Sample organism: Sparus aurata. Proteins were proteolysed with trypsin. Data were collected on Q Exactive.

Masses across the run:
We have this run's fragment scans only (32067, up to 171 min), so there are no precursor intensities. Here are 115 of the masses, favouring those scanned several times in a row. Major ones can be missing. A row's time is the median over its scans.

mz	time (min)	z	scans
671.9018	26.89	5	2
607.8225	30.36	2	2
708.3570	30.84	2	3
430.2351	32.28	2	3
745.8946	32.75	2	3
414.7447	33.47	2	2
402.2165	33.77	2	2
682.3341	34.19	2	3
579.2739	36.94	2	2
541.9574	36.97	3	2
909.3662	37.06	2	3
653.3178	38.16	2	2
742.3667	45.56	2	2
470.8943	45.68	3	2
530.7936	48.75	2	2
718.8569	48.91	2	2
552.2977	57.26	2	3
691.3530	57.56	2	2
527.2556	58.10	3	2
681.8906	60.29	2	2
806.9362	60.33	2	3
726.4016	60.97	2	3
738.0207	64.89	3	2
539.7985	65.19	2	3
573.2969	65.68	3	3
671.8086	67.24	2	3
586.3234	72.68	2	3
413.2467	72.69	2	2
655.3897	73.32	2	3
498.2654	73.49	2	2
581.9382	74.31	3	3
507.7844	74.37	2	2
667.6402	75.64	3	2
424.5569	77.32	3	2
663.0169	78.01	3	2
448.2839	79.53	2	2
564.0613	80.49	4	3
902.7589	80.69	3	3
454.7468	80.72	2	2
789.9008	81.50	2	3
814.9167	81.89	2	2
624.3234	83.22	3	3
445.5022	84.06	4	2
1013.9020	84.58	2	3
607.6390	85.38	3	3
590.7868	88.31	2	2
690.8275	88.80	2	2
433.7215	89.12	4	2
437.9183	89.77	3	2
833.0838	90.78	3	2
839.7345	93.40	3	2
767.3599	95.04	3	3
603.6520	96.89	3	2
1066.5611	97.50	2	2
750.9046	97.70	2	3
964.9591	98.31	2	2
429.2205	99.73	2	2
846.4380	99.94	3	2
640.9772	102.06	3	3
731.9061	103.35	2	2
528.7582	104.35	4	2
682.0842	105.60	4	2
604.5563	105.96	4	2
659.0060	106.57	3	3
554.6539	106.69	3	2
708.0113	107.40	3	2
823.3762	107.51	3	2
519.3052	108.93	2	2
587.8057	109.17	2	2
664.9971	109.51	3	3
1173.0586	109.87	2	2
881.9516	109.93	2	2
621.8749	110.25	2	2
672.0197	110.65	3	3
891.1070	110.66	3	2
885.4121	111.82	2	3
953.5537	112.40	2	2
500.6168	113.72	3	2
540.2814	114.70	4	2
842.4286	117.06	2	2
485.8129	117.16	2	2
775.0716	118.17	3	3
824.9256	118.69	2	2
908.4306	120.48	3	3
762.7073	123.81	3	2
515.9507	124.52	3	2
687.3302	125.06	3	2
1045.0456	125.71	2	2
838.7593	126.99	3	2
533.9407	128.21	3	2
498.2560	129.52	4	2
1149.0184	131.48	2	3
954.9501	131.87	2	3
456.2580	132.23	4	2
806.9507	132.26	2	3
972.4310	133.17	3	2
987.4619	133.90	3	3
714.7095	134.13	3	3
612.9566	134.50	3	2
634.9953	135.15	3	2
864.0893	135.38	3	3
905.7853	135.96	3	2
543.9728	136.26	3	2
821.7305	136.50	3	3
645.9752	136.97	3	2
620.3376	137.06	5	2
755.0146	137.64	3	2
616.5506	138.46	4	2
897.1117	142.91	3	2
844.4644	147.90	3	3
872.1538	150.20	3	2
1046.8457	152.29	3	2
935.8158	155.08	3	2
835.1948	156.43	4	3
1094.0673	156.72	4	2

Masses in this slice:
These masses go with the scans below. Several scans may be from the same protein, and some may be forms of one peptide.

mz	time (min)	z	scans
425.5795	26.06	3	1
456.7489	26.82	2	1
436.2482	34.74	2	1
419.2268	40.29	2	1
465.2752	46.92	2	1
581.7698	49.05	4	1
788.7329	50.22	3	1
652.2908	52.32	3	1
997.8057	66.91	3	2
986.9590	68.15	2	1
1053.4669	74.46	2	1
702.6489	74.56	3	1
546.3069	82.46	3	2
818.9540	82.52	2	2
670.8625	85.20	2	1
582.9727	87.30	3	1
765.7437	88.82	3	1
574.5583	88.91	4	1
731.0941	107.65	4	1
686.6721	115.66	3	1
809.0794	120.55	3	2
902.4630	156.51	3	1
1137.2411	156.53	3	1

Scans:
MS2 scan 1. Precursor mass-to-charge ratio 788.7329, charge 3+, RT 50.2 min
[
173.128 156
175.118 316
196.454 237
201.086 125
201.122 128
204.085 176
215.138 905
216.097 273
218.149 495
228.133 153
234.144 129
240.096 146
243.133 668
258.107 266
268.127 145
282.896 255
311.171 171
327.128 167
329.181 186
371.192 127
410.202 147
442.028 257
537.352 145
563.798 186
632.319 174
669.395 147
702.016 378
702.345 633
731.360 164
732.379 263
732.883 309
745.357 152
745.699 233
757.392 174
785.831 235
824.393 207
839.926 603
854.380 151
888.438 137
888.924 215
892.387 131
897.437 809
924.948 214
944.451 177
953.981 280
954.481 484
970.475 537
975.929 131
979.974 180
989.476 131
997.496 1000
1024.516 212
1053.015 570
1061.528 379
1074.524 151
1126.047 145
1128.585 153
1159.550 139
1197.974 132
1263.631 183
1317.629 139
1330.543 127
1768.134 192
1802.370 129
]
Peptide: LEQSLDSQSLHRPPNSLDEAK [99%]
Protein: Apoptotic protease-activating factor 1 (APAF1, A0A671VQ00)
Peak assignments: 201.086: internal EA | 201.122: y2-NH3 | 215.138: a2 | 216.097: internal QS | 218.149: y2 | 240.096: internal EQ-H2O | 243.133: b2 | 258.107: internal EQ | 329.181: y3-H2O | 371.192: b3 | 563.798: y10++ | 632.319: y11++ | 732.379: y13++ | 732.883: y13++ 13C | 839.926: y15++ | 888.438: y16-H2O++ | 888.924: y16-NH3++ | 897.437: y16++ | 953.981: y17++ | 954.481: y17++ 13C | 970.475: y9 | 997.496: y18++ | 1053.015: y19-NH3++ | 1061.528: y19++ | 1126.047: y20++ | 1263.631: y11

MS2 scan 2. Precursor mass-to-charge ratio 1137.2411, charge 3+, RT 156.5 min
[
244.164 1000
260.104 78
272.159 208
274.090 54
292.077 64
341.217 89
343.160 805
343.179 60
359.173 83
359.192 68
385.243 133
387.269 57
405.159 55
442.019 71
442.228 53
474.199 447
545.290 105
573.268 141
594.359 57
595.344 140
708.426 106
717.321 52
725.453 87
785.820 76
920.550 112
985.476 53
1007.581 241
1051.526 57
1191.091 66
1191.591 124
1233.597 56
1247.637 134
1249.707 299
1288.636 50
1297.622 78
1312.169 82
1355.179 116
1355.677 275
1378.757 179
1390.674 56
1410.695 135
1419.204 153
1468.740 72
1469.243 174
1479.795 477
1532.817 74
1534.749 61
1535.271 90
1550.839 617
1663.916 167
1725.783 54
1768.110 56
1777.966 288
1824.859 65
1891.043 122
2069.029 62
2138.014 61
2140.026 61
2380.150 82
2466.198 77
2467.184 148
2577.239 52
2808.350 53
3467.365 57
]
Peptide: DVQMVQSQIEAIVTDLVSRMDYTEISVDPK [90%]
Protein: Vigilin (HDLBP, A0A671VJ82)
Peak assignments: 244.164: y2 | 343.160: b3 | 359.173: internal VQM | 359.192: y3 | 442.228: internal QIEA | 474.199: b4 | 545.290: y5 | 573.268: b5 | 1051.526: y9 | 1191.091: y21++ | 1191.591: y21++ 13C | 1247.637: y22++ | 1355.179: y24++ | 1355.677: y24++ 13C | 1410.695: y25-NH3++ | 1419.204: y25++ | 1468.740: y26++ | 1469.243: y26++ 13C
Probable second peptide in the scan: TGIILNLATELESGLYTVVLR, 2+, precursor 1138.15. Ions: 272.159: b3 | 385.243: b4 | 387.269: y3 | 725.453: b7 | 920.550: y8 | 1007.581: y9 | 1249.707: y11 | 1378.757: y12 | 1479.795: y13 | 1550.839: y14 | 1663.916: y15 | 1777.966: y16 | 1891.043: y17

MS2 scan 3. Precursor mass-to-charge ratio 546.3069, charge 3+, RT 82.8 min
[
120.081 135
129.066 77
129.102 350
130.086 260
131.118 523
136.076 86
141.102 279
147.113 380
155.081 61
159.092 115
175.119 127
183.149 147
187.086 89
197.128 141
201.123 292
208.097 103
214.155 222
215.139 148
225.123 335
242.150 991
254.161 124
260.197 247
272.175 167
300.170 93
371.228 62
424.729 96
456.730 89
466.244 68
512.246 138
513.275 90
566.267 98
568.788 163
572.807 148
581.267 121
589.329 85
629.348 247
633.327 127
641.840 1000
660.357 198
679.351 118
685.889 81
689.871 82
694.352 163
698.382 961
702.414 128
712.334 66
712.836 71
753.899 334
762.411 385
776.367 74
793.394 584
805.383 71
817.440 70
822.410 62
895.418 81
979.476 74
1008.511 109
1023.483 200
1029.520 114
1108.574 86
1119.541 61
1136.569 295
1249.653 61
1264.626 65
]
Peptide: IQIPRPDDLSNQIK [99%]
Protein: Vigilin (HDLBP, A0A671VJ82)
Peak assignments: 129.102: y1-H2O | 130.086: y1-NH3 | 147.113: y1 | 201.123: internal LS | 214.155: a2 | 225.123: b2-NH3 | 242.150: b2 | 254.161: internal PR | 260.197: y2 | 371.228: y3-NH3 | 466.244: internal PRPD | 581.267: internal PRPDD | 589.329: y5 | 633.327: y11-NH3++ | 641.840: y11++ | 689.871: y12-NH3++ | 694.352: internal PRPDDL | 698.382: y12++ | 702.414: y6 | 753.899: y13-NH3++ | 762.411: y13++ | 817.440: y7 | 1029.520: y9 | 1249.653: b11

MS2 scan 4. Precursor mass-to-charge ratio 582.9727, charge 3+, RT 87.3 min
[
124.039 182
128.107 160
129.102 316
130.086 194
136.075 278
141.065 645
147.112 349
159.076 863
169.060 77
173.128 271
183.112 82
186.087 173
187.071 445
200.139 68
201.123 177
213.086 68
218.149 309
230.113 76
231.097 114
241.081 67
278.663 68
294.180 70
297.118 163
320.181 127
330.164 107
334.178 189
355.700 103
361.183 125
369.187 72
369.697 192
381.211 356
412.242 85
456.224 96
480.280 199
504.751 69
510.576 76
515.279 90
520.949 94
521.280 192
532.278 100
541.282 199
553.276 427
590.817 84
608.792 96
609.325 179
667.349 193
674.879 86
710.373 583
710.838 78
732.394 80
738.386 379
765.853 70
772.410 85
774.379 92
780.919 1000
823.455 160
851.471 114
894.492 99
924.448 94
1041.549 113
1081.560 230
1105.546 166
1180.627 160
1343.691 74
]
Peptide: GEPDRLGQALTEVYAK [99%]
Protein: Vigilin (HDLBP, A0A671VJ82)
Peak assignments: 129.102: y1-H2O | 130.086: y1-NH3 | 136.075: imm Y | 147.112: y1 | 159.076: a2 | 169.060: b2-H2O | 186.087: internal GQ | 187.071: b2 | 200.139: y2-H2O | 201.123: y2-NH3 | 213.086: internal PD | 218.149: y2 | 231.097: internal TE | 330.164: internal TEV | 369.187: internal PDR | 381.211: y3 | 480.280: y4 | 520.949: y14+++ | 609.325: y5 | 667.349: internal PDRLGQ | 674.879: y12++ | 710.373: y6 | 732.394: y13++ | 772.410: y14-NH3++ | 780.919: y14++ | 823.455: y7 | 894.492: y8 | 924.448: b9

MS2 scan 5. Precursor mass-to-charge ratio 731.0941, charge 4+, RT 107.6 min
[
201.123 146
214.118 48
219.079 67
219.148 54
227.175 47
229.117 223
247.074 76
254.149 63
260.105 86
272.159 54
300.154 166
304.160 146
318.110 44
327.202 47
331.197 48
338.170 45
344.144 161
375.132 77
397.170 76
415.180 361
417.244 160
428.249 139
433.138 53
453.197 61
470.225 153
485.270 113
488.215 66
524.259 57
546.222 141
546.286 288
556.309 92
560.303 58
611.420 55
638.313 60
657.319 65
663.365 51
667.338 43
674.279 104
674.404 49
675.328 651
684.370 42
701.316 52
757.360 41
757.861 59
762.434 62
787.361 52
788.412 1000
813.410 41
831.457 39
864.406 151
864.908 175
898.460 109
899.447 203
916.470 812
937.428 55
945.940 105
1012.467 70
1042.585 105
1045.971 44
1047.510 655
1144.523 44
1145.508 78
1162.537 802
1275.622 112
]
Peptide: VFDYNGPREQHGIVDYMSEQAGPPSK [90%]
Protein: Protein disulfide-isomerase A4 (PDIA4, A0A671WKI0)
Peak assignments: 219.148: a2 | 331.197: y3 | 428.249: y4 | 485.270: y5 | 556.309: y6 | 667.338: y7-NH3 | 684.370: y7 | 757.360: b13++ | 757.861: b13++ 13C | 813.410: y8 | 864.406: b15++ | 864.908: b15++ 13C | 937.428: b16-NH3++ | 945.940: b16++ | 1045.971: b18-H2O++

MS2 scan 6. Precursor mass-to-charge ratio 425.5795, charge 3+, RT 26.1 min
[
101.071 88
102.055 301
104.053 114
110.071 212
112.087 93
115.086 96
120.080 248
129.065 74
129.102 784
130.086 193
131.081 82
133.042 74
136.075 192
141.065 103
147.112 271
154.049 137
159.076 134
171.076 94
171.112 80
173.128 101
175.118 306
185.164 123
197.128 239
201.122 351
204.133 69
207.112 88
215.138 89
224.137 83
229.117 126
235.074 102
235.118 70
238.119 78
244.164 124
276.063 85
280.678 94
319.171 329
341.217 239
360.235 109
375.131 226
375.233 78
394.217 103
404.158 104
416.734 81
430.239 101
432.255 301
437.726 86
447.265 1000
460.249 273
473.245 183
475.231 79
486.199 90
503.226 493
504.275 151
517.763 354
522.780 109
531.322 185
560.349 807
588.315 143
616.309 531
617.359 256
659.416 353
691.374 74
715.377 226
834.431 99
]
Peptide: KC[+57.0215]DVIVISGRK [99%]
Protein: Vigilin (HDLBP, A0A671VJ82)
Peak assignments: 112.087: imm R-NH3 | 129.102: y1-H2O | 130.086: y1-NH3 | 133.042: imm C(cam) | 147.112: y1 | 224.137: y4++ | 280.678: y5++ | 360.235: y3 | 375.131: internal C[+57.0215]DV | 404.158: b3 | 430.239: y4-NH3 | 447.265: y4 | 475.231: a4 | 486.199: b4-NH3 | 503.226: b4 | 560.349: y5 | 588.315: a5 | 616.309: b5 | 659.416: y6 | 715.377: b6

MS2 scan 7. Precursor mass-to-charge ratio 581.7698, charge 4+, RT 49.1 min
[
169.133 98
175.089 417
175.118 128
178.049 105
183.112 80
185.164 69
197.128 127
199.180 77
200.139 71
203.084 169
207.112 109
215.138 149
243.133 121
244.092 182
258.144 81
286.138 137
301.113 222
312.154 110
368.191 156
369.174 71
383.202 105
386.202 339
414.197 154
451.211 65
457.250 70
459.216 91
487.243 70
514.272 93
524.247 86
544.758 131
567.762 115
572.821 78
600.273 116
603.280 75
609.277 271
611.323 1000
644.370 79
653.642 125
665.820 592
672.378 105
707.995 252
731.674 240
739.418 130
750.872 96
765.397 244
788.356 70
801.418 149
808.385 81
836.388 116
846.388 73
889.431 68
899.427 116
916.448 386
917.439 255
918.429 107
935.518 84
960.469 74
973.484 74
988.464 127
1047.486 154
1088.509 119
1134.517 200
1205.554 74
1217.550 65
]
Peptide: MAYMRPPGGSAASMDEQRGPSK [90%]
Protein: Vigilin (HDLBP, A0A671VJ82)
Peak assignments: 175.089: a2 | 203.084: b2 | 451.211: internal YMR | 524.247: y9++ | 567.762: y10++ | 603.280: y11++ | 653.642: y19+++ | 672.378: y6 | 707.995: y20+++ | 731.674: y21+++ | 801.418: y7 | 836.388: y17++ | 899.427: y8-NH3 | 916.448: y8 | 1047.486: y9 | 1134.517: y10 | 1205.554: y11

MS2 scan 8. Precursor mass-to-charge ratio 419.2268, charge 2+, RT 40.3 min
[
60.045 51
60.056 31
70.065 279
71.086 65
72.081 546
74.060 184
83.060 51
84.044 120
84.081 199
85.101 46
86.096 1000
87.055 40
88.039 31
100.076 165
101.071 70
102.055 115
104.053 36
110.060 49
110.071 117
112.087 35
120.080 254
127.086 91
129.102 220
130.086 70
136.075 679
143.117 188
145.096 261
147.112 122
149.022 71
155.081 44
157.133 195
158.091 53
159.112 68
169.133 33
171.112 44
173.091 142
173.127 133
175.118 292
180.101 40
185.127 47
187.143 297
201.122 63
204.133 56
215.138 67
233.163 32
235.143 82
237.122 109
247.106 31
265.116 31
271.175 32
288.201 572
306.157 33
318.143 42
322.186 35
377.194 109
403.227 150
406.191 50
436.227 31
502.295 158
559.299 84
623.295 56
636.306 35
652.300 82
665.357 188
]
Peptide: ATYVDLR [99%]
Protein: Bryoporin-like (LOC115574957, A0A671XS76)
Peak assignments: 72.081: imm V | 74.060: imm T | 86.096: imm L/I | 88.039: imm D | 112.087: imm R-NH3 | 136.075: imm Y | 145.096: a2 | 155.081: b2-H2O | 158.091: y1-NH3 | 173.091: b2 | 175.118: y1 | 237.122: internal TY-CO | 247.106: internal TY-H2O | 265.116: internal TY | 271.175: y2-NH3 | 288.201: y2 | 318.143: b3-H2O | 403.227: y3 | 502.295: y4 | 665.357: y5

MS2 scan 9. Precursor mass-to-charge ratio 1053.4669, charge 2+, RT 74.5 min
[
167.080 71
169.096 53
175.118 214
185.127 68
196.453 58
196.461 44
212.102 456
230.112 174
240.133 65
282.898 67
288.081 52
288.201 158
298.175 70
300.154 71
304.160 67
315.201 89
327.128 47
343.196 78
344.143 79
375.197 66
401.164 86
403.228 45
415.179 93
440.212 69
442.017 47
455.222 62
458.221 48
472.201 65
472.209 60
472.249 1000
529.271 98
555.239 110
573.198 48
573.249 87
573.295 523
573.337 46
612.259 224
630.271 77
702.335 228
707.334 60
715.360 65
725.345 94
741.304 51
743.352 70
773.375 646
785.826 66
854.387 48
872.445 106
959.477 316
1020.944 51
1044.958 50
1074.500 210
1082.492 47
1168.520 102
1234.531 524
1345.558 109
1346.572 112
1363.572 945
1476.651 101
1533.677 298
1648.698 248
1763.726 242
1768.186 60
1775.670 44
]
Peptide: GTALDDGIEC[+57.0215]DSVAETPAER [99%]
Protein: Caspase-3 (CASP3, A0A671VEE6)
Peak assignments: 169.096: internal PA | 175.118: y1 | 185.127: internal AL | 212.102: b3-H2O | 230.112: b3 | 288.081: internal DDG | 300.154: internal ALD | 304.160: y2 | 315.201: a4 | 343.196: b4 | 344.143: internal LDD | 375.197: y3 | 401.164: internal LDDG | 415.179: internal ALDD | 440.212: b5-H2O | 455.222: y4-NH3 | 458.221: b5 | 472.249: y4 | 555.239: b6-H2O | 573.249: b6 | 573.295: y5 | 612.259: b7-H2O | 630.271: b7 | 702.335: y6 | 715.360: a8 | 725.345: b8-H2O | 743.352: b8 | 773.375: y7 | 854.387: b9-H2O | 872.445: y8 | 959.477: y9 | 1044.958: p-NH3++ | 1074.500: y10 | 1234.531: y11 | 1345.558: y12-H2O | 1346.572: y12-H2O 13C | 1363.572: y12 | 1476.651: y13 | 1533.677: y14 | 1648.698: y15 | 1763.726: y16

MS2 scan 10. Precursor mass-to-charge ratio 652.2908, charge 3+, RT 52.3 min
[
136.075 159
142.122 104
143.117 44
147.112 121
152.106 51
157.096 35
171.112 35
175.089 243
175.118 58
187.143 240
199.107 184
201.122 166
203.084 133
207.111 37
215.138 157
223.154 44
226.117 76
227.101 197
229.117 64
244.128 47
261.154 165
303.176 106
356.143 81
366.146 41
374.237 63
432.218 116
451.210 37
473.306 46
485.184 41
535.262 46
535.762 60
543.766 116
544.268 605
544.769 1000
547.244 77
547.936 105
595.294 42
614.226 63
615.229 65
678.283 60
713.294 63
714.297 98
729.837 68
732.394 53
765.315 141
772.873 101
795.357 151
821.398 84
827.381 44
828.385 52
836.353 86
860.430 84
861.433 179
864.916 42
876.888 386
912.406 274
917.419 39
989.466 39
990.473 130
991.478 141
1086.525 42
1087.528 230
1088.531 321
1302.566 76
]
Relative to scan 7, this peptide measures about 369.20 Da lighter. The peaks in common include scan 7's b2. Shifted by that mass: scan 7's y6 to 303.176 (y2 here), y7 to 432.218 (y3 here), y8 to 547.244 (y4 here), y9 to 678.283 (y5 here), y10 to 765.315 (y6 here).
Peptide: MAYMRPPGGSAASMDEQR [99%]
Protein: Vigilin (HDLBP, A0A671VJ82)
Peak assignments: 136.075: imm Y | 175.089: a2 | 175.118: y1 | 203.084: b2 | 303.176: y2 | 366.146: b3 | 432.218: y3 | 451.210: internal YMR | 547.244: y4 | 678.283: y5 | 729.837: y14++ | 765.315: y6 | 795.357: y15++ | 836.353: y7 | 876.888: y16++ | 912.406: y17++ | 1302.566: y13
Probable second peptide in the scan: LTPEEEEVLNK, 2+, precursor 650.83. Ions: 147.112: y1 | 215.138: b2 | 261.154: y2 | 374.237: y3 | 473.306: y4 | 860.430: y7 | 989.466: y8 | 1086.525: y9

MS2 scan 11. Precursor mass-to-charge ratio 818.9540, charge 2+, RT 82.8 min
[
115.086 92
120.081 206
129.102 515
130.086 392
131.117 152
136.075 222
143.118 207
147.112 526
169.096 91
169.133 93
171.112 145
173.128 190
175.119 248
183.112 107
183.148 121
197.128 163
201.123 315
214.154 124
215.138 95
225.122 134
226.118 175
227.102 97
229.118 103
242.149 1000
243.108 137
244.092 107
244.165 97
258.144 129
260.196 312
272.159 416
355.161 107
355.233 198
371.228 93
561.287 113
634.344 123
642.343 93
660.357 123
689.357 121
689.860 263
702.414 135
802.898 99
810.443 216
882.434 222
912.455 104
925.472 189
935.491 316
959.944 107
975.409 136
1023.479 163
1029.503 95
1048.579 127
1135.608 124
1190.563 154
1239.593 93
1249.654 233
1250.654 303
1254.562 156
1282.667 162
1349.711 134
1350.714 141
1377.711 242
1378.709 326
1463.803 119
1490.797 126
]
Same neutral mass as scan 3, at another charge and at about the same time. Shared peaks include scan 3's b2, b11, y1, y2 and y6.
Peptide: IQIPRPDDLSNQIK [99%]
Protein: Vigilin (HDLBP, A0A671VJ82)
Peak assignments: 129.102: y1-H2O | 130.086: y1-NH3 | 147.112: y1 | 173.128: internal LS-CO | 183.112: internal LS-H2O | 201.123: internal LS | 214.154: a2 | 225.122: b2-NH3 | 229.118: internal DL | 242.149: b2 | 243.108: internal NQ | 260.196: y2 | 355.233: b3 | 371.228: y3-NH3 | 689.357: b12++ | 702.414: y6 | 810.443: p-NH3++ | 935.491: b8 | 1048.579: b9 | 1135.608: b10 | 1249.654: b11 | 1250.654: b11 13C | 1282.667: y11 | 1349.711: a12 | 1350.714: a12 13C | 1377.711: b12 | 1378.709: b12 13C | 1490.797: b13

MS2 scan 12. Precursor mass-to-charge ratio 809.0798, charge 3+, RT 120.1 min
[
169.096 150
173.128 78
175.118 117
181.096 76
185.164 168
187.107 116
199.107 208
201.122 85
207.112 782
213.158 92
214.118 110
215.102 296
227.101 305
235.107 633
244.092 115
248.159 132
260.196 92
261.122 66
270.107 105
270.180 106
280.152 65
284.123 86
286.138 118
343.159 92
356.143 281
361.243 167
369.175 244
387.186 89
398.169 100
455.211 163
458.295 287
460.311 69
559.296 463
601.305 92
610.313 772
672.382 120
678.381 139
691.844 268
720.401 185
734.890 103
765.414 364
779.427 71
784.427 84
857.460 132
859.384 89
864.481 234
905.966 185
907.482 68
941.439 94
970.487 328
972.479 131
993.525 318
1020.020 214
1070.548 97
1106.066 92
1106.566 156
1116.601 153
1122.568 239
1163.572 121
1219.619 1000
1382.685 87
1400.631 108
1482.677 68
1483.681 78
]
Peptide: VDATVENEVASRFEVTGYPTLK [99%]
Protein: Protein disulfide-isomerase A4 (PDIA4, A0A671WKI0)
Peak assignments: 187.107: a2 | 215.102: b2 | 260.196: y2 | 286.138: b3 | 343.159: internal VEN | 361.243: y3 | 369.175: b4-H2O | 387.186: b4 | 458.295: y4 | 678.381: y6 | 734.890: y13++ | 779.427: y7 | 784.427: y14++ | 905.966: y16++ | 970.487: y17++ | 1020.020: y18++ | 1070.548: y19++ | 1106.066: y20++ | 1106.566: y20++ 13C | 1163.572: y21++

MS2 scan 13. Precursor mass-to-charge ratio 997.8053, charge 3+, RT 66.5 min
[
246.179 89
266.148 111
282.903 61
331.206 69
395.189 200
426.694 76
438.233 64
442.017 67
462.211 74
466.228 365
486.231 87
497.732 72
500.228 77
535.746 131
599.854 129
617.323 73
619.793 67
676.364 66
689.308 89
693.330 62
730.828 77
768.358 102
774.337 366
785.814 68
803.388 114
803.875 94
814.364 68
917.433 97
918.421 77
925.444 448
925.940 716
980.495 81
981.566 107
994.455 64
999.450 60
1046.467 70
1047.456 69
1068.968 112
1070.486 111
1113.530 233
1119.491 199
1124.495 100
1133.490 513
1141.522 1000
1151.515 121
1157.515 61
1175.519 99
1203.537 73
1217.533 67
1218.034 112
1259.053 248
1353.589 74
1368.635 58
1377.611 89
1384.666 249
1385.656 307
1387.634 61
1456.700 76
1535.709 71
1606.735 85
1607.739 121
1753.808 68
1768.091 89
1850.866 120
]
Peptide: FPEREDPQAAPPAEAPIQEN[+0.9840]GEANGEVK [80%] / FPEREDPQAAPPAEAPIQ[+0.9840]ENGEANGEVK [5%]
The peaks do not settle the modification site.
Protein: Vigilin (HDLBP, A0A671VJ82)
Peak assignments for the first candidate: 246.179: y2 | 266.148: internal APP | 395.189: internal PPAE | 466.228: internal PPAEA | 500.228: b8++ | 535.746: b9++ | 617.323: y6 | 619.793: b11++ | 693.330: y13++ | 768.358: b14++ | 774.337: b6 | 803.388: y8 | 803.875: b15++ | 917.433: y18-NH3++ | 918.421: y9 | 925.940: y18++ | 999.450: b8 | 1047.456: y10 | 1070.486: b9 | 1113.530: a10 | 1124.495: b10-NH3 | 1141.522: b10 | 1157.515: y11-H2O | 1175.519: y11 | 1368.635: y13-NH3 | 1385.656: y13 | 1456.700: y14 | 1535.709: b14 | 1606.735: b15 | 1607.739: b15 13C | 1753.808: y17 | 1850.866: y18

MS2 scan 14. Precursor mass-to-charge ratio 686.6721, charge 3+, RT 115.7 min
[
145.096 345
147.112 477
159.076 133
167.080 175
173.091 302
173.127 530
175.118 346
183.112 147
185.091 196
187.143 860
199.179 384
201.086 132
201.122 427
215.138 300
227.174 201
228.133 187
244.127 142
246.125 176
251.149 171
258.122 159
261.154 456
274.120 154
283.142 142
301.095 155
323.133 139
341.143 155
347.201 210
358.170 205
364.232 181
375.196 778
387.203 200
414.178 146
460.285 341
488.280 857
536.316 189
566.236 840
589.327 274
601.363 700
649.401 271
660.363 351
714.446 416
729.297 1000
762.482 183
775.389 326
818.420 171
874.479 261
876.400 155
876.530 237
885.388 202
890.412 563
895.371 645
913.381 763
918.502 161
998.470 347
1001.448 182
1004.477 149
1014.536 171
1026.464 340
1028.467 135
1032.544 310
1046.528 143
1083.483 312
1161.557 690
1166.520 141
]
Peptide: YRMDYPSLGTC[+57.0215]LIINNK [90%]
Protein: Caspase-3 (CASP3, A0A671VEE6)
Peak assignments: 147.112: y1 | 159.076: internal GT | 167.080: internal PS-H2O | 173.127: internal SL-CO | 183.112: internal SL-H2O | 185.091: internal PS | 199.179: internal LI-CO | 201.122: internal SL | 227.174: internal LI | 228.133: internal IN | 244.127: y2-NH3 | 246.125: internal C[+57.0215]L-CO | 261.154: y2 | 274.120: internal C[+57.0215]L | 358.170: y3-NH3 | 375.196: y3 | 387.203: internal C[+57.0215]LI | 488.280: y4 | 566.236: b4 | 601.363: y5 | 714.446: y6 | 729.297: b5 | 874.479: y7 | 885.388: a7 | 895.371: b7-H2O | 913.381: b7 | 998.470: a8 | 1014.536: y9-H2O | 1026.464: b8 | 1032.544: y9 | 1083.483: b9 | 1166.520: b10-H2O

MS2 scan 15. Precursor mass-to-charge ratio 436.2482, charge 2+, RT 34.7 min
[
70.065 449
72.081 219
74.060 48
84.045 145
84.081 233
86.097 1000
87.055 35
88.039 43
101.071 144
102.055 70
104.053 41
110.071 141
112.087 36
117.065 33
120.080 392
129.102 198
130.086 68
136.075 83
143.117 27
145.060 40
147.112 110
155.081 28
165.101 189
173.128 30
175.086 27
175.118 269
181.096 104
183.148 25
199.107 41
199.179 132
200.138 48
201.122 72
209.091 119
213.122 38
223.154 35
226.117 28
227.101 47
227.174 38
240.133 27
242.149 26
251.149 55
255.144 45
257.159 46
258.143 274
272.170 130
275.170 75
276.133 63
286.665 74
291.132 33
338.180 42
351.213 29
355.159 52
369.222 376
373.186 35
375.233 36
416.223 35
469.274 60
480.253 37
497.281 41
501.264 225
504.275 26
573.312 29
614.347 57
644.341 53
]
Peptide: SGLLPEQK [99%]
Protein: Vigilin (HDLBP, A0A671VJ82)
Peak assignments: 70.065: imm P | 84.045: imm E-H2O | 84.081: imm K-NH3 | 86.097: imm L/I | 101.071: imm Q | 102.055: imm E | 117.065: a2 | 129.102: y1-H2O | 130.086: y1-NH3 | 145.060: b2 | 147.112: y1 | 240.133: b3-H2O | 257.159: y2-H2O | 258.143: b3 | 275.170: y2 | 355.159: internal PEQ | 501.264: y4 | 614.347: y5

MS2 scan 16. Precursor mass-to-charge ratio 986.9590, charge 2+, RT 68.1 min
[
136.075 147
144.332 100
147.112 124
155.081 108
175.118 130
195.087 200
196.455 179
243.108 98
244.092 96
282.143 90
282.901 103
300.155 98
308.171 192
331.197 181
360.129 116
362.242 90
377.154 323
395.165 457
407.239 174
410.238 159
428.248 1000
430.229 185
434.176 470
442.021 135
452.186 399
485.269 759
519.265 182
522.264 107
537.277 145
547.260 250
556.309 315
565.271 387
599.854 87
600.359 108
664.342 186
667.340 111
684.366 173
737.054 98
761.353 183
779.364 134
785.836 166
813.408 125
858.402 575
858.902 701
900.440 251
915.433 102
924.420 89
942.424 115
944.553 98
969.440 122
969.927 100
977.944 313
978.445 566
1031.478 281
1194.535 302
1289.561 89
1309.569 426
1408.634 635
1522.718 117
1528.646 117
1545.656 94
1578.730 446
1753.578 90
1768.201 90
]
Compared with scan 5, the neutral mass is about 948.44 Da lighter. Recurring here: scan 5's y3, y4, y5, y6, y7 and y8.
Peptide: EQHGIVDYMSEQAGPPSK [99%]
Protein: Protein disulfide-isomerase A4 (PDIA4, A0A671WKI0)
Peak assignments: 136.075: imm Y | 147.112: y1 | 155.081: internal GP | 195.087: internal HG | 282.143: internal PPS | 308.171: internal HGI | 331.197: y3 | 377.154: b3-H2O | 395.165: b3 | 407.239: internal HGIV | 410.238: y4-H2O | 428.248: y4 | 434.176: b4-H2O | 452.186: b4 | 485.269: y5 | 537.277: a5 | 547.260: b5-H2O | 556.309: y6 | 565.271: b5 | 664.342: b6 | 667.340: y7-NH3 | 684.366: y7 | 761.353: y14++ | 779.364: b7 | 813.408: y8 | 858.402: y16++ | 858.902: y16++ 13C | 900.440: y9 | 924.420: b8-H2O | 942.424: b8 | 977.944: p-H2O++ | 978.445: p-NH3++ | 1031.478: y10 | 1194.535: y11 | 1309.569: y12 | 1408.634: y13 | 1528.646: b14-NH3 | 1545.656: b14 | 1578.730: y15

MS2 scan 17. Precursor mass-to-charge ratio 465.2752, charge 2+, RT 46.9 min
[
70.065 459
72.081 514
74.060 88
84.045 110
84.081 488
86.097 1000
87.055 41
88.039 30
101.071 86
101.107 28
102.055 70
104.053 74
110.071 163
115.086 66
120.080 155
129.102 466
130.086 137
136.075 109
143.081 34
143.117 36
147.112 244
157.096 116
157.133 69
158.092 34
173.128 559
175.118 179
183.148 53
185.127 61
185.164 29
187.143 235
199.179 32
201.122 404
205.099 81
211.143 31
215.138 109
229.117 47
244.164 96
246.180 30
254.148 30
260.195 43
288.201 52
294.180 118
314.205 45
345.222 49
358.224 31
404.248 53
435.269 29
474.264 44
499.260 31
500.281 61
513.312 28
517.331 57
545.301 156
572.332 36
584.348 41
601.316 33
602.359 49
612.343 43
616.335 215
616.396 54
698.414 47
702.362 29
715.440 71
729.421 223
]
Peptide: SILAAEAVR [99%]
Protein: Apoptotic protease-activating factor 1 (APAF1, A0A671VQ00)
Peak assignments: 72.081: imm V | 84.045: imm E-H2O | 86.097: imm L/I | 102.055: imm E | 115.086: internal AA-CO | 143.081: internal AA | 157.133: internal LA-CO | 158.092: y1-NH3 | 173.128: a2 | 175.118: y1 | 185.127: internal LA | 201.122: b2 | 314.205: b3 | 345.222: y3 | 474.264: y4 | 545.301: y5 | 616.335: y6 | 729.421: y7

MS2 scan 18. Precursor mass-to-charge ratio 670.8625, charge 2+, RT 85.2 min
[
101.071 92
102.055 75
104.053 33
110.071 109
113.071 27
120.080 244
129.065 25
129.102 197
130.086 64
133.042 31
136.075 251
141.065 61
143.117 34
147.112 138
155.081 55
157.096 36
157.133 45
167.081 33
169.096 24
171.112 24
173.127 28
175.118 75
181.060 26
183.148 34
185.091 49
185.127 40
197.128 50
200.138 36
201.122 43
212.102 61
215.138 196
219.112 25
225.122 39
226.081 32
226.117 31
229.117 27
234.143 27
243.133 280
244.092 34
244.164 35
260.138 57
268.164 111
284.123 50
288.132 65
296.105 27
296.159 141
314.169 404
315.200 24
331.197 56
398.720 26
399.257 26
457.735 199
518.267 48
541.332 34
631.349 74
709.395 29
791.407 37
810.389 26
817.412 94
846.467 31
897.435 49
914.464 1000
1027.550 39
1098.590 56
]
Peptide: ELALPGELTQNR [99%]
Protein: VPS26, retromer complex component A (VPS26A, A0A671Y8A9)
Peak assignments: 101.071: imm Q | 102.055: a1 | 155.081: internal PG | 157.133: internal LA-CO | 175.118: y1 | 185.127: internal LA | 215.138: a2 | 225.122: b2-H2O | 243.133: b2 | 268.164: internal LPG | 284.123: internal PGE | 296.159: b3-H2O | 314.169: b3 | 457.735: y8++ | 518.267: y4 | 631.349: y5 | 817.412: y7 | 897.435: y8-NH3 | 914.464: y8 | 1027.550: y9 | 1098.590: y10

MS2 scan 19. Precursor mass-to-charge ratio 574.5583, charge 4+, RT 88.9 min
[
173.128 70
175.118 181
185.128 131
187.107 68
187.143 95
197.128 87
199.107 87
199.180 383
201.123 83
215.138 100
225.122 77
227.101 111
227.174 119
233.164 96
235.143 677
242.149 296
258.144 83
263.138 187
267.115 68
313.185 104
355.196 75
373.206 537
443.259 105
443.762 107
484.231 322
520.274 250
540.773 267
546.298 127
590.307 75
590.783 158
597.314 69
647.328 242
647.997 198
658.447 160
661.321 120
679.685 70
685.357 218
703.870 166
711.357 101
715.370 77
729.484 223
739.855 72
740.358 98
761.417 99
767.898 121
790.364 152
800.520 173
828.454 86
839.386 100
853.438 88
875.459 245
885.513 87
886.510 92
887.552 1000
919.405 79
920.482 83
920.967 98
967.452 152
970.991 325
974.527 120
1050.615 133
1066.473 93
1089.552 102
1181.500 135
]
Peptide: GAIITNIRTEHDVNIQFPEK [90%]
Protein: Vigilin (HDLBP, A0A671VJ82)
Peak assignments: 187.107: y3++ | 242.149: b3 | 258.144: y2-H2O | 355.196: y3-H2O | 373.206: y3 | 520.274: y4 | 685.357: y17+++ | 761.417: y6 | 767.898: b14++ | 875.459: y7 | 970.991: y16++ | 974.527: y8 | 1089.552: y9

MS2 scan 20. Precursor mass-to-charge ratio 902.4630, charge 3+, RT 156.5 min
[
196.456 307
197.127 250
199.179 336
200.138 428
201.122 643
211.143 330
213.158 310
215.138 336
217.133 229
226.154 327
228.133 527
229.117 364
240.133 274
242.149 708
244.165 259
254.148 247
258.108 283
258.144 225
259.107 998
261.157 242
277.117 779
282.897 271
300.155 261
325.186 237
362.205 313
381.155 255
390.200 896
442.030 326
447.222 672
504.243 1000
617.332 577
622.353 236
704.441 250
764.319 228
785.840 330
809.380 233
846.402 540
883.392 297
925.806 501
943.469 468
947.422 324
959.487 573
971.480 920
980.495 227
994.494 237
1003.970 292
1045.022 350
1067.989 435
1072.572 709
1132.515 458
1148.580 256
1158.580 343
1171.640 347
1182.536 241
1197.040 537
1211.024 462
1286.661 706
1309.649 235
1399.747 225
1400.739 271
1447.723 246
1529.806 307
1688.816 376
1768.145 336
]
Peptide: [+42.0106]-SFLGGLFGPVC[+57.0215]EIDVLLNDAENRK [90%]
Protein: VPS26, retromer complex component A (VPS26A, A0A671Y8A9)
Peak assignments: 197.127: internal PV | 200.138: internal LN-CO | 201.122: internal ID-CO | 213.158: internal VL | 228.133: internal LN | 229.117: internal ID | 254.148: internal GPV | 259.107: b2-H2O | 261.157: internal FL | 277.117: b2 | 362.205: a3 | 390.200: b3 | 447.222: b4 | 504.243: b5 | 617.332: b6 | 846.402: y7 | 959.487: y8 | 971.480: y17++ | 1045.022: y18++ | 1072.572: y9 | 1158.580: y21++ | 1171.640: y10 | 1286.661: y11 | 1399.747: y12 | 1400.739: y12 13C | 1688.816: y14

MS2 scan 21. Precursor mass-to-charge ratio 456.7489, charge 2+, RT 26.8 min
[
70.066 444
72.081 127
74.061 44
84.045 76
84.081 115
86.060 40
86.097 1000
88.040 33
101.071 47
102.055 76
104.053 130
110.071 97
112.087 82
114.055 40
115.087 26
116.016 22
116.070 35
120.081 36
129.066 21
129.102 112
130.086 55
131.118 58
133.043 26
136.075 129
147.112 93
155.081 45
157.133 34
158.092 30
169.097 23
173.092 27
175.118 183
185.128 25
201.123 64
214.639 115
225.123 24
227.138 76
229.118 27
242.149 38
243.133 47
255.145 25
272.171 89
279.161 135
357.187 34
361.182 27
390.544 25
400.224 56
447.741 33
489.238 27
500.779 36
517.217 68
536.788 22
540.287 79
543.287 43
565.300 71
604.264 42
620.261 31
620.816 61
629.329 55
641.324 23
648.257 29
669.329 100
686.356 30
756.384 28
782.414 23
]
Peptide: [+42.0106]-ALEERPR [99%]
Protein: Apoptotic protease-activating factor 1 (APAF1, A0A671VQ00)
Peak assignments: 70.066: imm P | 84.045: imm E-H2O | 86.060: a1 | 86.097: imm L/I | 102.055: imm E | 112.087: imm R-NH3 | 114.055: b1 | 158.092: y1-NH3 | 175.118: y1 | 225.123: internal LE-H2O | 227.138: b2 | 243.133: internal LE | 255.145: y2-NH3 | 272.171: y2 | 279.161: y4++ | 361.182: b6-NH3++ | 400.224: y6++ | 447.741: p-H2O++ | 540.287: y4-NH3 | 641.324: b5 | 669.329: y5-NH3 | 686.356: y5 | 782.414: y6-NH3
Probable second peptide in the scan: RAEC[+57.0215]MLDQADR, 3+, precursor 455.54. Ions: 357.187: b3 | 489.238: y4 | 517.217: b4 | 604.264: y5 | 648.257: b5

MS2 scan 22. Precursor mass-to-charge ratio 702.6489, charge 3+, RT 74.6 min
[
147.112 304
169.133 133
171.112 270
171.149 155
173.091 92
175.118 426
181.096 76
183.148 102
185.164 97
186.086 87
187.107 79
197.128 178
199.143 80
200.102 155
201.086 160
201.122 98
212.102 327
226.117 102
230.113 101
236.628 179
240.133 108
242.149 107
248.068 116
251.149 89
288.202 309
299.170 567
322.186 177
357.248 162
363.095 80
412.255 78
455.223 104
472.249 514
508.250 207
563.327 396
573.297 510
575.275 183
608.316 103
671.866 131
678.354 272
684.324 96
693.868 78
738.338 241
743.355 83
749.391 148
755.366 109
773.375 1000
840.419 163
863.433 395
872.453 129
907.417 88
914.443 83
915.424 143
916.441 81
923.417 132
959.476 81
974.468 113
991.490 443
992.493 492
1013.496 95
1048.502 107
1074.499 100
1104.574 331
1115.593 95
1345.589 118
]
Same neutral mass as scan 9, at another charge and at about the same time. Shared peaks include scan 9's b3, b8, y1, y4, y5, y7, y9 and y10.
Peptide: GTALDDGIEC[+57.0215]DSVAETPAER [90%]
Protein: Caspase-3 (CASP3, A0A671VEE6)
Peak assignments: 175.118: y1 | 212.102: b3-H2O | 230.113: b3 | 236.628: y4++ | 363.095: internal C[+57.0215]DS | 455.223: y4-NH3 | 472.249: y4 | 573.297: y5 | 684.324: y6-H2O | 743.355: b8 | 755.366: y7-H2O | 773.375: y7 | 959.476: y9 | 1074.499: y10

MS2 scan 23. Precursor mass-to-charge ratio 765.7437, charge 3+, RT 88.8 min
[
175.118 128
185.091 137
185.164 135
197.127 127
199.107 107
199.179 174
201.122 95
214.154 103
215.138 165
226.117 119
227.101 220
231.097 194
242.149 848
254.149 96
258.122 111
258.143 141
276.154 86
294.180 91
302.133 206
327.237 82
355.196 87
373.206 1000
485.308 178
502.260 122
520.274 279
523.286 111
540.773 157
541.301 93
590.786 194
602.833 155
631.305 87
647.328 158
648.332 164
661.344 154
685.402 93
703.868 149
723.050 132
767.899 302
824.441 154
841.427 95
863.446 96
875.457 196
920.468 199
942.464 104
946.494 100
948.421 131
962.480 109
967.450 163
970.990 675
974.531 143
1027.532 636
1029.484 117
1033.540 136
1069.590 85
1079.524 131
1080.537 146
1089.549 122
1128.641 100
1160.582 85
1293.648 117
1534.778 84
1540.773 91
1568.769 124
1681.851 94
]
Same neutral mass as scan 19, in a different charge state and at about the same time. Recurring here: that scan's b3, b14++, y3, y4, y7, y8, y9 and y16++.
Peptide: GAIITNIRTEHDVNIQFPEK [99%]
Protein: Vigilin (HDLBP, A0A671VJ82)
Peak assignments: 197.127: internal IT-H2O | 199.107: internal PE-CO | 214.154: a3 | 215.138: internal IT | 227.101: internal PE | 231.097: internal TE | 242.149: b3 | 258.143: y2-H2O | 276.154: y2 | 355.196: y3-H2O | 373.206: y3 | 502.260: y4-H2O | 520.274: y4 | 631.305: y5-NH3 | 648.332: y5 | 661.344: b12++ | 723.050: y18+++ | 767.899: b14++ | 824.441: b15++ | 863.446: y14++ | 875.457: y7 | 920.468: y15++ | 962.480: y16-NH3++ | 970.990: y16++ | 974.531: y8 | 1027.532: y17++ | 1069.590: b10 | 1089.549: y9 | 1534.778: b14

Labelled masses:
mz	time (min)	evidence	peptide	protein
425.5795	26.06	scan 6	KC[+57.0215]DVIVISGRK	HDLBP
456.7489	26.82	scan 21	[+42.0106]-ALEERPR	APAF1
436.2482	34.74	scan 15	SGLLPEQK	HDLBP
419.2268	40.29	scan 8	ATYVDLR	Bryoporin-like (A0A671XS76)
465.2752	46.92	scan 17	SILAAEAVR	APAF1
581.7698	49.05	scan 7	MAYMRPPGGSAASMDEQRGPSK	HDLBP
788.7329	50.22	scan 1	LEQSLDSQSLHRPPNSLDEAK	APAF1
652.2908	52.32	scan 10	MAYMRPPGGSAASMDEQR	HDLBP
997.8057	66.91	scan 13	FPEREDPQAAPPAEAPIQEN[+0.9840]GEANGEVK (site uncertain)	HDLBP
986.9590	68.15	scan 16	EQHGIVDYMSEQAGPPSK	PDIA4
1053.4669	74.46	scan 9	GTALDDGIEC[+57.0215]DSVAETPAER	CASP3
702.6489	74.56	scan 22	GTALDDGIEC[+57.0215]DSVAETPAER	CASP3
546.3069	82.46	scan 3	IQIPRPDDLSNQIK	HDLBP
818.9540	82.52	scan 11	IQIPRPDDLSNQIK	HDLBP
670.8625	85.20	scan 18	ELALPGELTQNR	VPS26A
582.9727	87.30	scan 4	GEPDRLGQALTEVYAK	HDLBP
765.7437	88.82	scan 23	GAIITNIRTEHDVNIQFPEK	HDLBP
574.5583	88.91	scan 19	GAIITNIRTEHDVNIQFPEK	HDLBP
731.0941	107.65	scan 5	VFDYNGPREQHGIVDYMSEQAGPPSK	PDIA4
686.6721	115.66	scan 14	YRMDYPSLGTC[+57.0215]LIINNK	CASP3
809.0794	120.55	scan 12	VDATVENEVASRFEVTGYPTLK	PDIA4
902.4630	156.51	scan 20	[+42.0106]-SFLGGLFGPVC[+57.0215]EIDVLLNDAENRK	VPS26A
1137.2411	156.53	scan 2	DVQMVQSQIEAIVTDLVSRMDYTEISVDPK	HDLBP

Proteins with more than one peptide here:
- Scans 1, 17 and 21: 3 peptides of Apoptotic protease-activating factor 1 (APAF1, A0A671VQ00). These scans cover residues 2-8, 163-171 and 208-228 of its 1239 residues.
- Scans 2, 3, 4, 6, 7, 10, 11, 13, 15, 19 and 23: 9 peptides of Vigilin (HDLBP, A0A671VJ82). These scans cover residues 17-24, 188-201, 349-364, 420-449, 913-940, 950-960, 1075-1094 and 1209-1230 of its 1274 residues.
- Scans 5, 12 and 16: 3 peptides of Protein disulfide-isomerase A4 (PDIA4, A0A671WKI0). These scans cover residues 230-251 and 258-283 of its 640 residues.
- Scans 9, 14 and 22: 2 peptides of Caspase-3 (CASP3, A0A671VEE6). These scans cover residues 52-68 and 180-199 of its 290 residues.
- Scans 18 and 20: 2 peptides of VPS26, retromer complex component A (VPS26A, A0A671Y8A9). These scans cover residues 2-25 and 94-105 of its 328 residues.